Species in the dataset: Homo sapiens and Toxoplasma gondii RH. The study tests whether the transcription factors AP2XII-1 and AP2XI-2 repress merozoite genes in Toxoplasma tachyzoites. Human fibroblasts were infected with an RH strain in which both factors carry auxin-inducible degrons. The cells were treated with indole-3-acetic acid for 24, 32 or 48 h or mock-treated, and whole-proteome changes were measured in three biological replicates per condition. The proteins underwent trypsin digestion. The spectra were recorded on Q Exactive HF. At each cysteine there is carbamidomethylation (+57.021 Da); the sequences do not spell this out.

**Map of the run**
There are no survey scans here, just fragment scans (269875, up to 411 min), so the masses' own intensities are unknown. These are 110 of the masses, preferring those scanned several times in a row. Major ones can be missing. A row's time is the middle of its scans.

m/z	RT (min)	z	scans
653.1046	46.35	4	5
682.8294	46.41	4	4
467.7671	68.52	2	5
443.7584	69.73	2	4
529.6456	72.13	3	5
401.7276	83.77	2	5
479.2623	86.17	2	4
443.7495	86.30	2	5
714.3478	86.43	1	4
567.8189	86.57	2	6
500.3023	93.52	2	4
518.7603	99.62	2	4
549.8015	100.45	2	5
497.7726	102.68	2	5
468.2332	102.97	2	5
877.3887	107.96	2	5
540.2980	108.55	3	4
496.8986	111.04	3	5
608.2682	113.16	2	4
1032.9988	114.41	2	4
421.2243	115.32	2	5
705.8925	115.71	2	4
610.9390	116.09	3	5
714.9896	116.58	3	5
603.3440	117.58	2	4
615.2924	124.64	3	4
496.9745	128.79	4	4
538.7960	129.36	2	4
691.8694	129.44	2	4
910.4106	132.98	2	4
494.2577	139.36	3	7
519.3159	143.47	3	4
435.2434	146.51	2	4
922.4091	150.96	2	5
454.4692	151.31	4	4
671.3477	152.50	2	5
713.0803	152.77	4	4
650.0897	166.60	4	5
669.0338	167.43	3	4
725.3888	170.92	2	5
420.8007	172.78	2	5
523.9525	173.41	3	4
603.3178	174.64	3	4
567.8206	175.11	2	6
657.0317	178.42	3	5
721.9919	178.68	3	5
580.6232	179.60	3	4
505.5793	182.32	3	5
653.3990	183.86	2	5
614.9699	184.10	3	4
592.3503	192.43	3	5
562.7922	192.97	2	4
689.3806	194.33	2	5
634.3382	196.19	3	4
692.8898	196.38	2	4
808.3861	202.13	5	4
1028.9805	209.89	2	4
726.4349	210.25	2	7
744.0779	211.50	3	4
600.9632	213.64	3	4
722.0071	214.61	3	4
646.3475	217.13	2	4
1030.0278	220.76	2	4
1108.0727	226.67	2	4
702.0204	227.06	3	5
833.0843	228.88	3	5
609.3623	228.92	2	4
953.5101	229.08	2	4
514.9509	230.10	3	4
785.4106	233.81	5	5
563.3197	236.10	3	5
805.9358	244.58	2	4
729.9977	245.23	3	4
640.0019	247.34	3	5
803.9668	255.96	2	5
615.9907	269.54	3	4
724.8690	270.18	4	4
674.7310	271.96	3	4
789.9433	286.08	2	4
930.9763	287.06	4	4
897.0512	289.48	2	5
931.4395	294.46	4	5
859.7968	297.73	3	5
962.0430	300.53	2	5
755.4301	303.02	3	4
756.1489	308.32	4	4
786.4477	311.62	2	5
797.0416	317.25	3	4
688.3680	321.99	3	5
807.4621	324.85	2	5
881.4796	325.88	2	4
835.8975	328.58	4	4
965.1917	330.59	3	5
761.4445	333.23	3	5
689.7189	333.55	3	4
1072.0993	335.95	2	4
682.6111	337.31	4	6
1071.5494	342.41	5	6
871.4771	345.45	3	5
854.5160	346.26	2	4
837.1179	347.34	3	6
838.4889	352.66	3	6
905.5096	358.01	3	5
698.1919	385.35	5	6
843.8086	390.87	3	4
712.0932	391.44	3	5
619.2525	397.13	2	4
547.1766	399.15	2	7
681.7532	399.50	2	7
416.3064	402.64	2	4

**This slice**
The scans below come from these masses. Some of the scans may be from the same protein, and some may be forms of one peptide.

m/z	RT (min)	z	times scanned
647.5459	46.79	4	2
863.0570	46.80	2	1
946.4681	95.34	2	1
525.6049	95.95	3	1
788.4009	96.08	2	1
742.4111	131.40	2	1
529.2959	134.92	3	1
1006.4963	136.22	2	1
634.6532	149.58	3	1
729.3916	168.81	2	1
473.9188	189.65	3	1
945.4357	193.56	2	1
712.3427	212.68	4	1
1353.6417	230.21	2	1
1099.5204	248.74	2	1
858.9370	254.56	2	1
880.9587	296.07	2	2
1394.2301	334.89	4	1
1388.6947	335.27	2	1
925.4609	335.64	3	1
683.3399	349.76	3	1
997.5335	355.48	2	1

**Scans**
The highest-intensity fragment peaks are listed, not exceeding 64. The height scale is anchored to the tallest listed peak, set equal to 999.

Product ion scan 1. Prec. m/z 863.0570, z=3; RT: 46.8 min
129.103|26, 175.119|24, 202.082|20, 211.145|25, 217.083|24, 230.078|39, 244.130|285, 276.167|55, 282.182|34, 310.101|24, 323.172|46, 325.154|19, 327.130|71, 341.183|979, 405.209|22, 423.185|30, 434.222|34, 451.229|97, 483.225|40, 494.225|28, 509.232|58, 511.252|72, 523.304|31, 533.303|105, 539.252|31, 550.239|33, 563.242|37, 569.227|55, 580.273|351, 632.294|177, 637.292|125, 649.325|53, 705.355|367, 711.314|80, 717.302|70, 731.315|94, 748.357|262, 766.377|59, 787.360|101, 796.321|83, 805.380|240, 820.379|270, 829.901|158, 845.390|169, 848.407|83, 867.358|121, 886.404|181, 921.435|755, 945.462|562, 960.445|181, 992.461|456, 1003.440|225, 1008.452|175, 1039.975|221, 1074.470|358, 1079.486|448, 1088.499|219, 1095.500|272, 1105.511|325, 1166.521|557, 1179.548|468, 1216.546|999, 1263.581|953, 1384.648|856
Assigned peaks:
ion	m/z
y1 +R	175.119
y2 +T	276.167
y3 +E	405.209
y4 +K	533.303
y6 +GD	705.355
y7 +D	820.379
y8 +T	921.435
y9 +A	992.461
y10 +S	1079.486
y11 +S	1166.521
y12 +P	1263.581
y12(2+)	632.294
y20(2+)	1003.440
y22(2+) +AA	1074.470
y24(2+) +PL	1179.548
b2 +ND	230.078
b3 +P	327.130
b5 +LA	511.252
b15(2+)	711.314
b3-NH3	310.101
b4-NH3	423.185
b5-NH3	494.225
b9-H2O	845.390
a2	202.082
internal PL	211.145
internal ES	217.083
internal DK	244.130
internal PLA	282.182
Proposed peptide: NDPLAAGSHSAESSPSSATDGDKETR
Assignment confidence: confident, 99%
From: Putative transmembrane protein (BN1205_082470, B9QDU5, Toxoplasma gondii)

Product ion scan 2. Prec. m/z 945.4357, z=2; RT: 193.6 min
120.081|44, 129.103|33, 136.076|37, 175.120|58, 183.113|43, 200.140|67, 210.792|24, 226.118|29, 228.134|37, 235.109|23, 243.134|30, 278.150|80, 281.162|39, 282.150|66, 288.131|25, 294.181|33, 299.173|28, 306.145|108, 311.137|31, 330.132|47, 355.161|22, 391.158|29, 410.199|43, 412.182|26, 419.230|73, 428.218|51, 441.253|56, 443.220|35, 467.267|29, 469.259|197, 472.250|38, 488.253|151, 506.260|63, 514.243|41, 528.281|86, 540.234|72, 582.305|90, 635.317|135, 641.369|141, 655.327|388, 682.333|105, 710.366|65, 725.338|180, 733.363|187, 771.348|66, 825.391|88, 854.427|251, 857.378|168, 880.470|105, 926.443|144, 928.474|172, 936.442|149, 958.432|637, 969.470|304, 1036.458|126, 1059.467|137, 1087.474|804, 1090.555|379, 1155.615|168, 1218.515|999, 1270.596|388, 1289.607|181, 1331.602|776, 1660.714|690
Assigned peaks:
ion	m/z
y1 +R	175.120
y3 +FF	469.259
y5 +AD	655.327
y7 +SD	857.378
y8 +T	958.432
y9 +E	1087.474
y10 +M	1218.515
y11 +L	1331.602
y14 +AEE	1660.714
b2 +QV	228.134
b3 +A	299.173
b4 +E	428.218
b3-H2O	281.162
b5-NH3	540.234
a2	200.140
internal EL	243.134
internal AEE	330.132
imm(F)	120.081
Proposed peptide: QVAEELMETSDADFFR as its M+2 isotope
Assignment confidence: confident, 99%
From: Putative transmembrane protein (BN1205_082470, B9QDU5, Toxoplasma gondii)

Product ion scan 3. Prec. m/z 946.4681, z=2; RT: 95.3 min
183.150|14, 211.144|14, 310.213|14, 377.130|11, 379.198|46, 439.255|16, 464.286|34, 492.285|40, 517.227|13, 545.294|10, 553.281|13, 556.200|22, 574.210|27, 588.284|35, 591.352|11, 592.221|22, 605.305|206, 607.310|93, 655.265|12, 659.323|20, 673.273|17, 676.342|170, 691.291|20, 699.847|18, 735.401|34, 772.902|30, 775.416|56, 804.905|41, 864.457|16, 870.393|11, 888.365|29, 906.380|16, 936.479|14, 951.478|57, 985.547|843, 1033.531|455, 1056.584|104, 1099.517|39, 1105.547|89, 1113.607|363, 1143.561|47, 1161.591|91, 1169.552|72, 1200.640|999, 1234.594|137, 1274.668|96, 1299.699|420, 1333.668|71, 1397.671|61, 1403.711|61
Assigned peaks:
ion	m/z
y5	605.305
y6 +A	676.342
y7 +V	775.416
y9 +PL	985.547
y10 +A	1056.584
y11 +G	1113.607
y12 +S	1200.640
y13 +V	1299.699
b4	377.130
b6 +SQ	592.221
b7 +V	691.291
b10 +SGA	906.380
b6-H2O	574.210
b7-H2O	673.273
b10-H2O	888.365
internal PL-CO	183.150
internal PL	211.144
internal PLV	310.213
Proposed peptide: SSSDSQVSGAPLVAPGFER as its M+1 isotope
Assignment confidence: confident, 99%
From: Cytochrome C oxidase assembly factor COX15,putative (BN1205_068960, A0A0F7V558, Toxoplasma gondii)

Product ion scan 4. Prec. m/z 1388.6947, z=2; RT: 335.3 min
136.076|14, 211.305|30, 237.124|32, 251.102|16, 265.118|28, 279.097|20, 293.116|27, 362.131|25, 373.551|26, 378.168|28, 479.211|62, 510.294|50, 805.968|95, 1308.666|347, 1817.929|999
Assigned peaks:
ion	m/z
y11	1308.666
y16	1817.929
b2 +TY	265.118
b4 +VD	479.211
a2	237.124
internal DY-CO	251.102
internal DY	279.097
internal YE	293.116
internal YVD	378.168
internal PLALD	510.294
imm(Y)	136.076
Proposed peptide: TYVDYESVPLALDGVCQLYEQALK as its M+2 isotope
Assignment confidence: tentative, 60%
From: Enhancer of rudimentary homolog (BN1205_080130, B9Q1Z6, Toxoplasma gondii), if the peptide is right

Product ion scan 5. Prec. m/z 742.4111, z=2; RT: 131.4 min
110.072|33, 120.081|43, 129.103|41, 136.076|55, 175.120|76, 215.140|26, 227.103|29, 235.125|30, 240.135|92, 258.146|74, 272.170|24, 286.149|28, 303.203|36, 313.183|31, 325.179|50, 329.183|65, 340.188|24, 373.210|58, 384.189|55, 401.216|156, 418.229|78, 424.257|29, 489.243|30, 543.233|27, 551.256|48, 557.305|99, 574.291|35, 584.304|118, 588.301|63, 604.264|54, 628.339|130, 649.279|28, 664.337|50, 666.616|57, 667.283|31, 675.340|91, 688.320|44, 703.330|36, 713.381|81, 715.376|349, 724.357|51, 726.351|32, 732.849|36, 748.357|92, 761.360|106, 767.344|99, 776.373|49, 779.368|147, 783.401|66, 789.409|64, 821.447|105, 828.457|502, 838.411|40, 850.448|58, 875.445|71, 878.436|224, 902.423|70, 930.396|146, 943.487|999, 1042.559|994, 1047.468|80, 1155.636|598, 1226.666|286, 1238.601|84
Assigned peaks:
ion	m/z
y1 +R	175.120
y3 +PE	401.216
y5 +GV	557.305
y6 +A	628.339
y7 +S	715.376
y8 +L	828.457
y9 +D	943.487
y10 +V	1042.559
y11 +L	1155.636
y12 +A	1226.666
b3 +ASV	258.146
b4 +A	329.183
y2-H2O	286.149
y3-NH3	384.189
b3-H2O	240.135
b5-H2O	424.257
internal PE	227.103
Proposed peptide: ASVALVDLSAGVPER
Assignment confidence: confident, 99%
From: Putative transmembrane protein (BN1205_082470, B9QDU5, Toxoplasma gondii)

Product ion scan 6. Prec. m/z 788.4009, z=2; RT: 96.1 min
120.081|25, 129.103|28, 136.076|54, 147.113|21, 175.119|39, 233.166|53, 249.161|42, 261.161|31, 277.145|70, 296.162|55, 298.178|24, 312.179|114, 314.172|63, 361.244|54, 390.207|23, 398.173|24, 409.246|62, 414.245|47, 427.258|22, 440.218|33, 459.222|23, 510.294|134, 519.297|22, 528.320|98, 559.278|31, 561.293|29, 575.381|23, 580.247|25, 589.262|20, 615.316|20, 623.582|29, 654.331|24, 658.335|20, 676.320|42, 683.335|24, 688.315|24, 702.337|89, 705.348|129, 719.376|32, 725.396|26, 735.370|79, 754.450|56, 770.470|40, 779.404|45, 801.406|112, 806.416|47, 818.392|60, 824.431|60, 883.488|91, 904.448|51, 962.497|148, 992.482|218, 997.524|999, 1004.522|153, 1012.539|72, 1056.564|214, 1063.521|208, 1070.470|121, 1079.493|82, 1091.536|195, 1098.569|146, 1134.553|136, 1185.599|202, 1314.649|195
Assigned peaks:
ion	m/z
y1 +R	175.119
y2 +H	312.179
y5 +QFD	702.337
y6 +V	801.406
y8 +PV	997.524
y9 +T	1098.569
y10 +S	1185.599
y11 +E	1314.649
b2 +IF	261.161
b3 +E	390.207
b4-H2O	459.222
a2	233.166
internal TPV	298.178
imm(F)	120.081
Proposed peptide: IFESTPVVQFDHR as its M+1 isotope
Assignment confidence: confident, 99%
From: Cytochrome C oxidase assembly factor COX15,putative (BN1205_068960, A0A0F7V558, Toxoplasma gondii)

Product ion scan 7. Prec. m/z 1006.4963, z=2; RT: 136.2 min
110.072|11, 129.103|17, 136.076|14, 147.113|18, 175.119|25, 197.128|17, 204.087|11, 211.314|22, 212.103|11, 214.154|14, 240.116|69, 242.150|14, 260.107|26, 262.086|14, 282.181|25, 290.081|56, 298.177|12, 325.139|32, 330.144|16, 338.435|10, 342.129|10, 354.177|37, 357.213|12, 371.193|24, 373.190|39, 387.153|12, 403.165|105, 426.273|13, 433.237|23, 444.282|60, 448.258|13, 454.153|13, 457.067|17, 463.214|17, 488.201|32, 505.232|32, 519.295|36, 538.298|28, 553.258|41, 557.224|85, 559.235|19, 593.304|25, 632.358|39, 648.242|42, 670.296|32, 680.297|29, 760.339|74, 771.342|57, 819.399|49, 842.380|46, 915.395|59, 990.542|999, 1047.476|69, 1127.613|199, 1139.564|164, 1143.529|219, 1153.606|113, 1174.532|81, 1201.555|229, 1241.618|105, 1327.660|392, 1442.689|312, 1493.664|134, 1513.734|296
Assigned peaks:
ion	m/z
y1 +R	175.119
y4 +YLS	538.298
y10	990.542
y11 +Y	1153.606
y13 +SS	1327.660
y14 +D	1442.689
y15 +A	1513.734
b2 +QL	242.150
b3 +E	371.193
b5-NH3	553.258
a2	214.154
internal PGG	212.103
imm(Y)	136.076
Proposed peptide: QLEQADSSYPGGLGAYLSR
Assignment confidence: fairly confident, 95%
From: UTP-monosaccharide-1-phosphate uridylyltransferase (BN1205_071540, A0A0F7V6N4, Toxoplasma gondii)

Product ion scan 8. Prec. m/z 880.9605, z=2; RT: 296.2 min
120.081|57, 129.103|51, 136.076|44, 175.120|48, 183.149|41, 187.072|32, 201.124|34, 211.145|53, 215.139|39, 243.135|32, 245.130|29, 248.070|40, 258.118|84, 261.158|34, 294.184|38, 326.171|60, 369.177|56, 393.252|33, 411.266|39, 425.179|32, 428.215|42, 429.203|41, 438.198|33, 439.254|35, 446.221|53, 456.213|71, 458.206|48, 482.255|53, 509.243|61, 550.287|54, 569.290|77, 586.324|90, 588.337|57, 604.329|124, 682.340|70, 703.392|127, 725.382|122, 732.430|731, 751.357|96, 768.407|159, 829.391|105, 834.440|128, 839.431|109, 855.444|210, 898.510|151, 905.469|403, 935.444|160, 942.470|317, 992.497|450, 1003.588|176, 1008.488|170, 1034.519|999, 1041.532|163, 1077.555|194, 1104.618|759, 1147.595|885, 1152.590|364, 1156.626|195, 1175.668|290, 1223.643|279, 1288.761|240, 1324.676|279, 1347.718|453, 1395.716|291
Assigned peaks:
ion	m/z
y5	604.329
y6 +V	703.392
y7 +M	834.440
y8 +A	905.469
y9 +E	1034.519
y10 +I	1147.595
y12 +SL	1347.718
y5-H2O	586.324
y9-NH3(2+)	509.243
a2	129.103
Proposed peptide: VGAGESLIEAMVEQSLK
Assignment confidence: fairly confident, 90%
From: Putative transmembrane protein (BN1205_082470, B9QDU5, Toxoplasma gondii)

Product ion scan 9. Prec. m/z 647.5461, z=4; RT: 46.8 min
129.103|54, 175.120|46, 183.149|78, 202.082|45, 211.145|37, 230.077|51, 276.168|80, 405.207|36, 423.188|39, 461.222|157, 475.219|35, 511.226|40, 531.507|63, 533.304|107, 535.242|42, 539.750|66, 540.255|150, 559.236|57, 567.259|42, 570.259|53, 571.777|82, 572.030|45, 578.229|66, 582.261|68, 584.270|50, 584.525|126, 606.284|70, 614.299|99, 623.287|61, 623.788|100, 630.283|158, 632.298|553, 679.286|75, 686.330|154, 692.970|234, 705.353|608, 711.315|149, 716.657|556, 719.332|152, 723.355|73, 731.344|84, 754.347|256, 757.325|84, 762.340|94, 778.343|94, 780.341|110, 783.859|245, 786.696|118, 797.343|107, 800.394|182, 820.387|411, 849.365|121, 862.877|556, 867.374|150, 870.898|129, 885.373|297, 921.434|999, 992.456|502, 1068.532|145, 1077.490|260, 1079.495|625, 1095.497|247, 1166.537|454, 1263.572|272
Same neutral mass as scan 1, at another charge and at about the same time. Recurring here: that scan's y6, y7, y8, y9, y10, y11, y12 and y12(2+).
Assigned peaks:
ion	m/z
y1 +R	175.120
y2 +T	276.168
y3 +E	405.207
y4 +K	533.304
y6 +GD	705.353
y7 +D	820.387
y8 +T	921.434
y8(2+)	461.222
y9 +A	992.456
y10 +S	1079.495
y10(2+)	540.255
y11 +S	1166.537
y12 +P	1263.572
y12(2+)	632.298
y14(2+) +SS	719.332
y15(2+) +E	783.859
y17(2+) +SA	862.877
y21(3+)	692.970
y22(3+) +A	716.657
y23(3+) +L	754.347
y24(3+) +P	786.696
b2 +ND	230.077
b15(2+)	711.315
y12-H2O(2+)	623.287
y12-NH3(2+)	623.788
b4-NH3	423.188
a2	202.082
internal PL-CO	183.149
internal PL	211.145
internal PSSATD	559.236
Proposed peptide: NDPLAAGSHSAESSPSSATDGDKETR
Assignment confidence: confident, 99%
From: Putative transmembrane protein (BN1205_082470, B9QDU5, Toxoplasma gondii)

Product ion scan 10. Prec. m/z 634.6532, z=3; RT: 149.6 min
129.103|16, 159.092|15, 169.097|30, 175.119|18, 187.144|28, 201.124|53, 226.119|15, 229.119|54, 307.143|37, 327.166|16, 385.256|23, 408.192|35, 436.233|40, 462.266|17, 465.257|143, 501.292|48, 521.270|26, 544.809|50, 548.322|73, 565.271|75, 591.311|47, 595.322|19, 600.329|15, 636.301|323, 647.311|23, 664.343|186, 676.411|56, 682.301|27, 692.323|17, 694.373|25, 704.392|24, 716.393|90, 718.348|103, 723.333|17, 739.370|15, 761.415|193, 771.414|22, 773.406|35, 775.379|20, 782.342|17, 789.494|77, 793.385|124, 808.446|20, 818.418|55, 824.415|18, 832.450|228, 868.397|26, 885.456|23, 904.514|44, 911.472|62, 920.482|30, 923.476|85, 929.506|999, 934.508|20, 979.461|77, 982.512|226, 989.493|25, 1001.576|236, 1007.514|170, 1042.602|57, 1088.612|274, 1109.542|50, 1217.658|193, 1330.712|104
Assigned peaks:
ion	m/z
y1 +R	175.119
y3 +FN	436.233
y4 +E	565.271
y5 +V	664.343
y6 +E	793.385
y7 +W	979.461
y12(2+)	782.342
b8	923.476
b9 +W	1109.542
y5-NH3	647.311
y6-H2O	775.379
imm(W)	159.092
Proposed peptide: KLPQTPEEWEVEFNR
Assignment confidence: fairly confident, 90%
From: Cytochrome C oxidase assembly factor COX15,putative (BN1205_068960, A0A0F7V558, Toxoplasma gondii)
Further peaks fit a co-eluting peptide: STPAITLESPDIKYPLR/3 at m/z 634.35, with y3 385.256, y4 548.322, y5 676.411, y6 789.494, y8 1001.576, y9 1088.612

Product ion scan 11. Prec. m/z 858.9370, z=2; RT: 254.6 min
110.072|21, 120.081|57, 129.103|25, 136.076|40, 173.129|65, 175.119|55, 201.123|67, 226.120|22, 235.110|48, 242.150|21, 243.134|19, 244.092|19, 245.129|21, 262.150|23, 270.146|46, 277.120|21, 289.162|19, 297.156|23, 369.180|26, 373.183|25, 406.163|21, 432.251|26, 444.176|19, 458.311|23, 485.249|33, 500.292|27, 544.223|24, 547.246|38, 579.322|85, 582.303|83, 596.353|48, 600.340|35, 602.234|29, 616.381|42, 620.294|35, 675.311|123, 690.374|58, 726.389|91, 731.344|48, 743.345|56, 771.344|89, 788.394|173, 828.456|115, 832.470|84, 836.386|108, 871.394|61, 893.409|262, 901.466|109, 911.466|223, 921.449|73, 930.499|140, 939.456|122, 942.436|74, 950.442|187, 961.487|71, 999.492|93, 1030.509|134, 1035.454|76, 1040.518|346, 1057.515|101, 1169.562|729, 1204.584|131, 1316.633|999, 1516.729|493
Assigned peaks:
ion	m/z
y1 +R	175.119
y2 +S	262.150
y4 +GL	432.251
y5 +F	579.322
y6 +F	726.389
y8 +NA	911.466
y9 +E	1040.518
y10 +E	1169.562
y11 +F	1316.633
y13 +SL	1516.729
b2 +TV	201.123
y2-NH3	245.129
b3-H2O	270.146
b7-H2O	788.394
a2	173.129
internal EN	244.092
internal FE	277.120
internal FEE	406.163
imm(F)	120.081
Proposed peptide: TVSLFEENAFFGLSR
Assignment confidence: confident, 99%
From: UTP-monosaccharide-1-phosphate uridylyltransferase (BN1205_071540, A0A0F7V6N4, Toxoplasma gondii)

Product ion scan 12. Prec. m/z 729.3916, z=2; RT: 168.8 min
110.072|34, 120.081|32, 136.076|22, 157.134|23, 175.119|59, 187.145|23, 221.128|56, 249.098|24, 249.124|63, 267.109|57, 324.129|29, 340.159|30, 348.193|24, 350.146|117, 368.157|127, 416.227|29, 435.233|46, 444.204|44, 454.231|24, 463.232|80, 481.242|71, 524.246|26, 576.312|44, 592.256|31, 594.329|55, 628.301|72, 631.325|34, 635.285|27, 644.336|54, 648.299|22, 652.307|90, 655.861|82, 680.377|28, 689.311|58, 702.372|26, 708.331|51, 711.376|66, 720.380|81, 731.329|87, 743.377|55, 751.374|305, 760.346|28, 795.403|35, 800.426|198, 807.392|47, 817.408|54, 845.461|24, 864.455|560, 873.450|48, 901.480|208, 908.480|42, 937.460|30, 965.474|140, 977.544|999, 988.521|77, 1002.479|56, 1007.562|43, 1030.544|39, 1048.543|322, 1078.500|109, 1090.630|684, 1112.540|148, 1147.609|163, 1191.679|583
Assigned peaks:
ion	m/z
y1 +R	175.119
y4 +FSD	524.246
y5 +Q	652.307
y6 +V	751.374
y7 +L	864.455
y8 +L	977.544
y9 +I	1090.630
y10 +T	1191.679
b2 +[+42.0106]-SH	267.109
b3 +T	368.157
b4 +I	481.242
b5 +L	594.329
y5-NH3	635.285
y11-H2O(2+)	655.861
b2-H2O	249.098
b3-H2O	350.146
b4-H2O	463.232
b5-H2O	576.312
a3	340.159
imm(H)	110.072
imm(F)	120.081
Proposed peptide: [+42.0106]-SHTILLVQFSDR
Assignment confidence: confident, 99%
From: Enhancer of rudimentary homolog (BN1205_080130, B9Q1Z6, Toxoplasma gondii)

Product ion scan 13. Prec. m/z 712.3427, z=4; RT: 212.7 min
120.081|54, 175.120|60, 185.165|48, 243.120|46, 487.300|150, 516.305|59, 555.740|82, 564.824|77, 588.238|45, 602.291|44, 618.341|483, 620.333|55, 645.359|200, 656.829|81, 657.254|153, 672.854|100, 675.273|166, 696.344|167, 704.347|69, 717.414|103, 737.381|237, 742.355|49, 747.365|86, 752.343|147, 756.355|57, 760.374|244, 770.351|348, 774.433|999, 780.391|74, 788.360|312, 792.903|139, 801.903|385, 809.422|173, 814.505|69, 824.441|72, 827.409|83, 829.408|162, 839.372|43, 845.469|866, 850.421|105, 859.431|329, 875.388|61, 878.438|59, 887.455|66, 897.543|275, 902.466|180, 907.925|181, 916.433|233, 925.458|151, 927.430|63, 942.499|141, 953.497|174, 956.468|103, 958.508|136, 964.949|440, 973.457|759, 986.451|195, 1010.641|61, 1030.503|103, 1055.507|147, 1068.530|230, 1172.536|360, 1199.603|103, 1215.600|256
Assigned peaks:
ion	m/z
y1 +R	175.120
y4 +IVE	516.305
y5 +E	645.359
y6 +D	760.374
y9(2+) +RIV	564.824
y11(2+) +TD	672.854
y12(2+) +E	737.381
y13(2+) +E	801.903
y14(2+) +D	859.431
y15(2+) +N	916.433
y16(2+) +N	973.457
b5	588.238
b6 +S	675.273
b7 +L	788.360
y13-H2O(2+)	792.903
y14-H2O(2+)	850.421
y15-NH3(2+)	907.925
y16-NH3(2+)	964.949
b6-H2O	657.254
b7-H2O	770.351
Proposed peptide: EHSYASLINNDEETDRIVDEIVER
Assignment confidence: confident, 99%
From: Prohibitin family protein, putative (BN1205_052410, A0A125YGC3, Toxoplasma gondii)

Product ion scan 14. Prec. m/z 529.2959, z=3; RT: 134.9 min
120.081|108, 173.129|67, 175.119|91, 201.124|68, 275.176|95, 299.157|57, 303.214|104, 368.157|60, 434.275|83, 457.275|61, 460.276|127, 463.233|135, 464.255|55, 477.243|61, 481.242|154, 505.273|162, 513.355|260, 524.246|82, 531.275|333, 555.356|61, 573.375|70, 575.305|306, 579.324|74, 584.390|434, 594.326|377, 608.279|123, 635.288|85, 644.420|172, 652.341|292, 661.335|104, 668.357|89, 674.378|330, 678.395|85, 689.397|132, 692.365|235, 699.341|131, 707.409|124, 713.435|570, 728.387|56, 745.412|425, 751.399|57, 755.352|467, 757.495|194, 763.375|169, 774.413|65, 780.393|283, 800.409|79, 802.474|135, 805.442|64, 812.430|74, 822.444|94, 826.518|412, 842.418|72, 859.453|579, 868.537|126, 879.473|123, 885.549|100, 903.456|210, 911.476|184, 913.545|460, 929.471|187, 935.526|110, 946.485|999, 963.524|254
Compared with scan 12, the neutral mass is about 128.10 Da heavier. The peaks in common include that scan's b3, b4 and b5. Moved by the same mass: that scan's y1 to 303.214 (y2 here), y4 to 652.341 (y5 here), y5 to 780.393 (y6 here), y6 to 879.473 (y7 here).
Assigned peaks:
ion	m/z
y2 +RK	303.214
y4 +SD	505.273
y5 +F	652.341
y6 +Q	780.393
y7 +V	879.473
b3 +[+42.0106]-SHT	368.157
b4 +I	481.242
b5 +L	594.326
b6 +L	707.409
y6-NH3	763.375
b4-H2O	463.233
b6-H2O	689.397
imm(F)	120.081
Proposed peptide: [+42.0106]-SHTILLVQFSDRK
Assignment confidence: confident, 99%
From: Enhancer of rudimentary homolog (BN1205_080130, B9Q1Z6, Toxoplasma gondii)

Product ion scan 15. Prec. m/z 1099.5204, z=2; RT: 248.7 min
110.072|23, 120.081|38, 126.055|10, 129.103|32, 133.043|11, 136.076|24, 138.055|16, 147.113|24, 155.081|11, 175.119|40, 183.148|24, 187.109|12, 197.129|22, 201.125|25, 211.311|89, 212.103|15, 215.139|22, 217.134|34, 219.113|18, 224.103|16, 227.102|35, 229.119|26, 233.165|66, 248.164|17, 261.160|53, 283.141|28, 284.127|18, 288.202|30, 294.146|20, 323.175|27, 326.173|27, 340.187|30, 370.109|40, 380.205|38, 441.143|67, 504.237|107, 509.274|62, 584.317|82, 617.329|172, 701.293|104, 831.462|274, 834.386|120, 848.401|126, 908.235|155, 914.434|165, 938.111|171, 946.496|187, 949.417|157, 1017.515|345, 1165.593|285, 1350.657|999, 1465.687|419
Assigned peaks: nothing assigned
Proposed peptide: unknown

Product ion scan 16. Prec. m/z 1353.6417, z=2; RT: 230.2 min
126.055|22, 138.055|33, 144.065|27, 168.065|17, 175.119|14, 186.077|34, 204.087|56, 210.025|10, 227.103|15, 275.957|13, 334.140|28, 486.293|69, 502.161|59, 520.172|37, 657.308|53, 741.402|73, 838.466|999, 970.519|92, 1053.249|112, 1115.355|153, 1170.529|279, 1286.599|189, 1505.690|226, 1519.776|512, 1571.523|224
Assigned peaks: nothing assigned
Proposed peptide: no confident match

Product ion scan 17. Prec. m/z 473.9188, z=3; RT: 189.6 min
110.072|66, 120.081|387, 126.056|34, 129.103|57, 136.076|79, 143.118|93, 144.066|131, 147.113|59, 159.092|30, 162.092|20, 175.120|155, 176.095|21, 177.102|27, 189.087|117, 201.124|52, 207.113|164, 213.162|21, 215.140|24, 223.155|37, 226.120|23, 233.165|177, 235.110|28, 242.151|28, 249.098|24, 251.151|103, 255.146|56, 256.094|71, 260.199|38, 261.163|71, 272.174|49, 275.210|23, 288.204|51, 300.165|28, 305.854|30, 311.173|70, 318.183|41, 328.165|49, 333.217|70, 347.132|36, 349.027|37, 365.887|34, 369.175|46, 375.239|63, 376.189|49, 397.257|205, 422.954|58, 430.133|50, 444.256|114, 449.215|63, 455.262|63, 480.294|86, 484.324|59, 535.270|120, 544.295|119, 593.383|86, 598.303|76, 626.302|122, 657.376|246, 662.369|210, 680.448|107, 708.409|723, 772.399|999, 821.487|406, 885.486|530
Assigned peaks: nothing assigned
Proposed peptide: no reliable match

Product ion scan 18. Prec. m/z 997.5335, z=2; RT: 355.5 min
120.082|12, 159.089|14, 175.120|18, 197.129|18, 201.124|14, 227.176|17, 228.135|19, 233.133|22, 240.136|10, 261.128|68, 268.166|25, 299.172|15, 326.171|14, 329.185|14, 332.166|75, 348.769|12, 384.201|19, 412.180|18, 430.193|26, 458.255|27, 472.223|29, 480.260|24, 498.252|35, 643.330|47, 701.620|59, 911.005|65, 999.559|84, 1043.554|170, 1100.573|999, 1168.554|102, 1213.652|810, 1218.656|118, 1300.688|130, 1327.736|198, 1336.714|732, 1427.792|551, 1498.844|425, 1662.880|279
Assigned peaks:
ion	m/z
y1 +R	175.120
y4 +FTG	480.260
y5 +Y	643.330
y9	1043.554
y10 +G	1100.573
y11 +I	1213.652
y13 +TL	1427.792
y14 +A	1498.844
b2 +M[+15.9949]L	261.128
b3 +A	332.166
b2-CH4SO	197.129
b3-CH4SO	268.166
a2	233.133
internal SL	201.124
internal LI	227.176
imm(F)	120.082
Proposed peptide: M[+15.9949]LAYATLIGSSLLYFTGR as its M+1 isotope
Assignment confidence: confident, 99%
From: Cytochrome C oxidase assembly factor COX15,putative (BN1205_068960, A0A0F7V558, Toxoplasma gondii)

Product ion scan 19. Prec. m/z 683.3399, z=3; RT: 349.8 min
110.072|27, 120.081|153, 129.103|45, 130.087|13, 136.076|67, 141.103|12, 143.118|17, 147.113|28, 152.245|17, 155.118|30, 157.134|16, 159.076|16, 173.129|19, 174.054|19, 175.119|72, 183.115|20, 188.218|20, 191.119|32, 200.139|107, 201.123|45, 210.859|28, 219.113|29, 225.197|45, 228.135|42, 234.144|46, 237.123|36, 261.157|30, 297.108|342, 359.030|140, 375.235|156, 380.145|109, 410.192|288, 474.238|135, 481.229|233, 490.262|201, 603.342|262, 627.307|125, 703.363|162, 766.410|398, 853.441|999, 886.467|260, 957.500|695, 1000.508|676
Assigned peaks:
ion	m/z
y1 +R	175.119
y3 +SL	375.235
y4 +D	490.262
y5 +I	603.342
y6 +Y	766.410
y7 +S	853.441
y8 +F	1000.508
b2 +NI	228.135
y4-NH3(2+)	237.123
b4-H2O	474.238
a2	200.139
internal SL-CO	173.129
internal SL	201.123
internal LF	261.157
internal TYD	380.145
imm(F)	120.081
imm(Y)	136.076
Proposed peptide: NITYDVNDLFSYIDSLR
Assignment confidence: confident, 99%
From: Enhancer of rudimentary homolog (BN1205_080130, B9Q1Z6, Toxoplasma gondii)

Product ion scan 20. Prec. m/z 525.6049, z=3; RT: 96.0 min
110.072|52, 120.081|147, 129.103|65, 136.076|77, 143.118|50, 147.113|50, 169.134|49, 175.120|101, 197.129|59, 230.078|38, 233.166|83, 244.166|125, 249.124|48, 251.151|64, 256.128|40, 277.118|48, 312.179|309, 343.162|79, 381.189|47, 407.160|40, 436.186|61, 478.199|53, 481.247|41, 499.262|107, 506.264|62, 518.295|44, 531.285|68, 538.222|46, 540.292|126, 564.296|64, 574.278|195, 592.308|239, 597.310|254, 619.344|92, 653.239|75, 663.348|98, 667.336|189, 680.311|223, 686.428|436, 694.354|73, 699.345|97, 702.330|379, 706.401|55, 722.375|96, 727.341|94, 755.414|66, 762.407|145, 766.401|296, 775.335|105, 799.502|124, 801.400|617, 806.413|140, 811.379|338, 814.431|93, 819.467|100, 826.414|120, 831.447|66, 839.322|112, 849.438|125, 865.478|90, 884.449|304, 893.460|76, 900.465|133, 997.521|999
Assigned peaks:
ion	m/z
y1 +R	175.120
y2 +H	312.179
y4 +FD	574.278
y5 +Q	702.330
y6 +V	801.400
y7 +V	900.465
y8 +P	997.521
y8(2+)	499.262
y5-NH3(2+)	343.162
a2	233.166
imm(H)	110.072
imm(F)	120.081
Proposed peptide: IFESTPVVQFDHR
Assignment confidence: confident, 99%
From: Cytochrome C oxidase assembly factor COX15,putative (BN1205_068960, A0A0F7V558, Toxoplasma gondii)

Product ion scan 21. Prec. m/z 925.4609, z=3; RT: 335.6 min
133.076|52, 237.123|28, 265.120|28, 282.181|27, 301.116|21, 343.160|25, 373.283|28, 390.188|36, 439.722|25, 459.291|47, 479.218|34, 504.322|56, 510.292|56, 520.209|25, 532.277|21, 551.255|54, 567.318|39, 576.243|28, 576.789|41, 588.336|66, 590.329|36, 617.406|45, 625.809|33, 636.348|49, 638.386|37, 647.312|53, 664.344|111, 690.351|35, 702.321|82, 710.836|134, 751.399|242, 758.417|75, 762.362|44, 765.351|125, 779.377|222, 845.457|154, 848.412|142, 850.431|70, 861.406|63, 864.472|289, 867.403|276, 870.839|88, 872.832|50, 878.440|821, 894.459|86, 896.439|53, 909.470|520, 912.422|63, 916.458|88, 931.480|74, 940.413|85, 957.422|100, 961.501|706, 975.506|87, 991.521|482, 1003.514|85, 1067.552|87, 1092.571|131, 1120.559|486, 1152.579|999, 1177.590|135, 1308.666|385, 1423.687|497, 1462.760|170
Assigned peaks:
ion	m/z
y4	459.291
y5 +E	588.336
y6 +Y	751.399
y7 +L	864.472
y9 +CQ	1152.579
y9(2+)	576.789
y11 +GV	1308.666
y12 +D	1423.687
y16(2+)	909.470
b2 +TY	265.120
b4 +VD	479.218
b8	957.422
y8-NH3	975.506
a2	237.123
internal PLA	282.181
internal PLALD	510.292
internal PLALDG	567.318
Proposed peptide: TYVDYESVPLALDGVCQLYEQALK
Assignment confidence: fairly confident, 90%
From: Enhancer of rudimentary homolog (BN1205_080130, B9Q1Z6, Toxoplasma gondii)

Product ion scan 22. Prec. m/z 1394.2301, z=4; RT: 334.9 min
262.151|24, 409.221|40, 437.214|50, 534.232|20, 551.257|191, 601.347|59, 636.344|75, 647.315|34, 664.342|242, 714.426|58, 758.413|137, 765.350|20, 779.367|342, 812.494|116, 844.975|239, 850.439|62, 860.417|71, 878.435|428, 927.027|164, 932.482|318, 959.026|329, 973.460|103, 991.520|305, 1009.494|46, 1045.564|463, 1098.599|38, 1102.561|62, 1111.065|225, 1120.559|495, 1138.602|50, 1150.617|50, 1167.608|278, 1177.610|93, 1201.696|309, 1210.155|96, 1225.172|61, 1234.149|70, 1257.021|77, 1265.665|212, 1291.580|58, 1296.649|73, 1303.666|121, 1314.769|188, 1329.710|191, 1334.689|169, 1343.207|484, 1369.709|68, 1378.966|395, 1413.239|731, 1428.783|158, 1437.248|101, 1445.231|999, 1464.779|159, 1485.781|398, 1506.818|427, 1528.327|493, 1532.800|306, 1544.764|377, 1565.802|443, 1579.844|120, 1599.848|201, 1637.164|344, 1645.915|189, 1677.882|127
Assigned peaks: nothing assigned
Proposed peptide: unassigned

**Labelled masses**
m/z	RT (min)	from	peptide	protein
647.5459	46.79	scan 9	NDPLAAGSHSAESSPSSATDGDKETR	Putative transmembrane protein (B9QDU5)
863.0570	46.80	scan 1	NDPLAAGSHSAESSPSSATDGDKETR	Putative transmembrane protein (B9QDU5)
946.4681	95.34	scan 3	SSSDSQVSGAPLVAPGFER as its M+1 isotope	Cytochrome C oxidase assembly factor COX15,putative (A0A0F7V558)
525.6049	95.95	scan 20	IFESTPVVQFDHR	Cytochrome C oxidase assembly factor COX15,putative (A0A0F7V558)
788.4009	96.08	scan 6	IFESTPVVQFDHR as its M+1 isotope	Cytochrome C oxidase assembly factor COX15,putative (A0A0F7V558)
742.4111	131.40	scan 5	ASVALVDLSAGVPER	Putative transmembrane protein (B9QDU5)
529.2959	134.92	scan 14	[+42.0106]-SHTILLVQFSDRK	Enhancer of rudimentary homolog (B9Q1Z6)
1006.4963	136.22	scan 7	QLEQADSSYPGGLGAYLSR	UTP-monosaccharide-1-phosphate uridylyltransferase (A0A0F7V6N4)
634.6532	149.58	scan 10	KLPQTPEEWEVEFNR	Cytochrome C oxidase assembly factor COX15,putative (A0A0F7V558)
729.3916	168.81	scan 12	[+42.0106]-SHTILLVQFSDR	Enhancer of rudimentary homolog (B9Q1Z6)
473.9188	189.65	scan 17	unknown	-
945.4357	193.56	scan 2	QVAEELMETSDADFFR as its M+2 isotope	Putative transmembrane protein (B9QDU5)
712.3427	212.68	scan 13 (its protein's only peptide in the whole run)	EHSYASLINNDEETDRIVDEIVER	Prohibitin family protein, putative (A0A125YGC3) (rests on one peptide)
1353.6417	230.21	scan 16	unknown	-
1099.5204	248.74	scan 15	unknown	-
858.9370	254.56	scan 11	TVSLFEENAFFGLSR	UTP-monosaccharide-1-phosphate uridylyltransferase (A0A0F7V6N4)
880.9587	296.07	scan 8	VGAGESLIEAMVEQSLK	Putative transmembrane protein (B9QDU5)
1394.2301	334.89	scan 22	unknown	-
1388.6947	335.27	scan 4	TYVDYESVPLALDGVCQLYEQALK as its M+2 isotope (uncertain)	Enhancer of rudimentary homolog (B9Q1Z6), if the peptide is right
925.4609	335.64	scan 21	TYVDYESVPLALDGVCQLYEQALK	Enhancer of rudimentary homolog (B9Q1Z6)
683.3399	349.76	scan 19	NITYDVNDLFSYIDSLR	Enhancer of rudimentary homolog (B9Q1Z6)
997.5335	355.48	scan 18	M[+15.9949]LAYATLIGSSLLYFTGR as its M+1 isotope	Cytochrome C oxidase assembly factor COX15,putative (A0A0F7V558)

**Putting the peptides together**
- Scans 1, 2, 5, 8 and 9: 4 peptides of Putative transmembrane protein (BN1205_082470, B9QDU5, Toxoplasma gondii). These scans cover residues 306-322, 410-425, 475-489 and 586-611 of its 661 residues.
- Scans 3, 6, 10, 18 and 20: 4 peptides of Cytochrome C oxidase assembly factor COX15,putative (BN1205_068960, A0A0F7V558, Toxoplasma gondii). These scans cover residues 202-220, 261-275 and 479-509 of its 578 residues.
- Scans 7 and 11: 2 peptides of UTP-monosaccharide-1-phosphate uridylyltransferase (BN1205_071540, A0A0F7V6N4, Toxoplasma gondii). These scans cover residues 38-56 and 204-218 of its 655 residues.
- Scans 12, 14, 19 and 21: 4 peptides of Enhancer of rudimentary homolog (BN1205_080130, B9Q1Z6, Toxoplasma gondii). These scans cover residues 2-14, 18-41 and 49-65 of its 101 residues. Scan 4 may belong here too.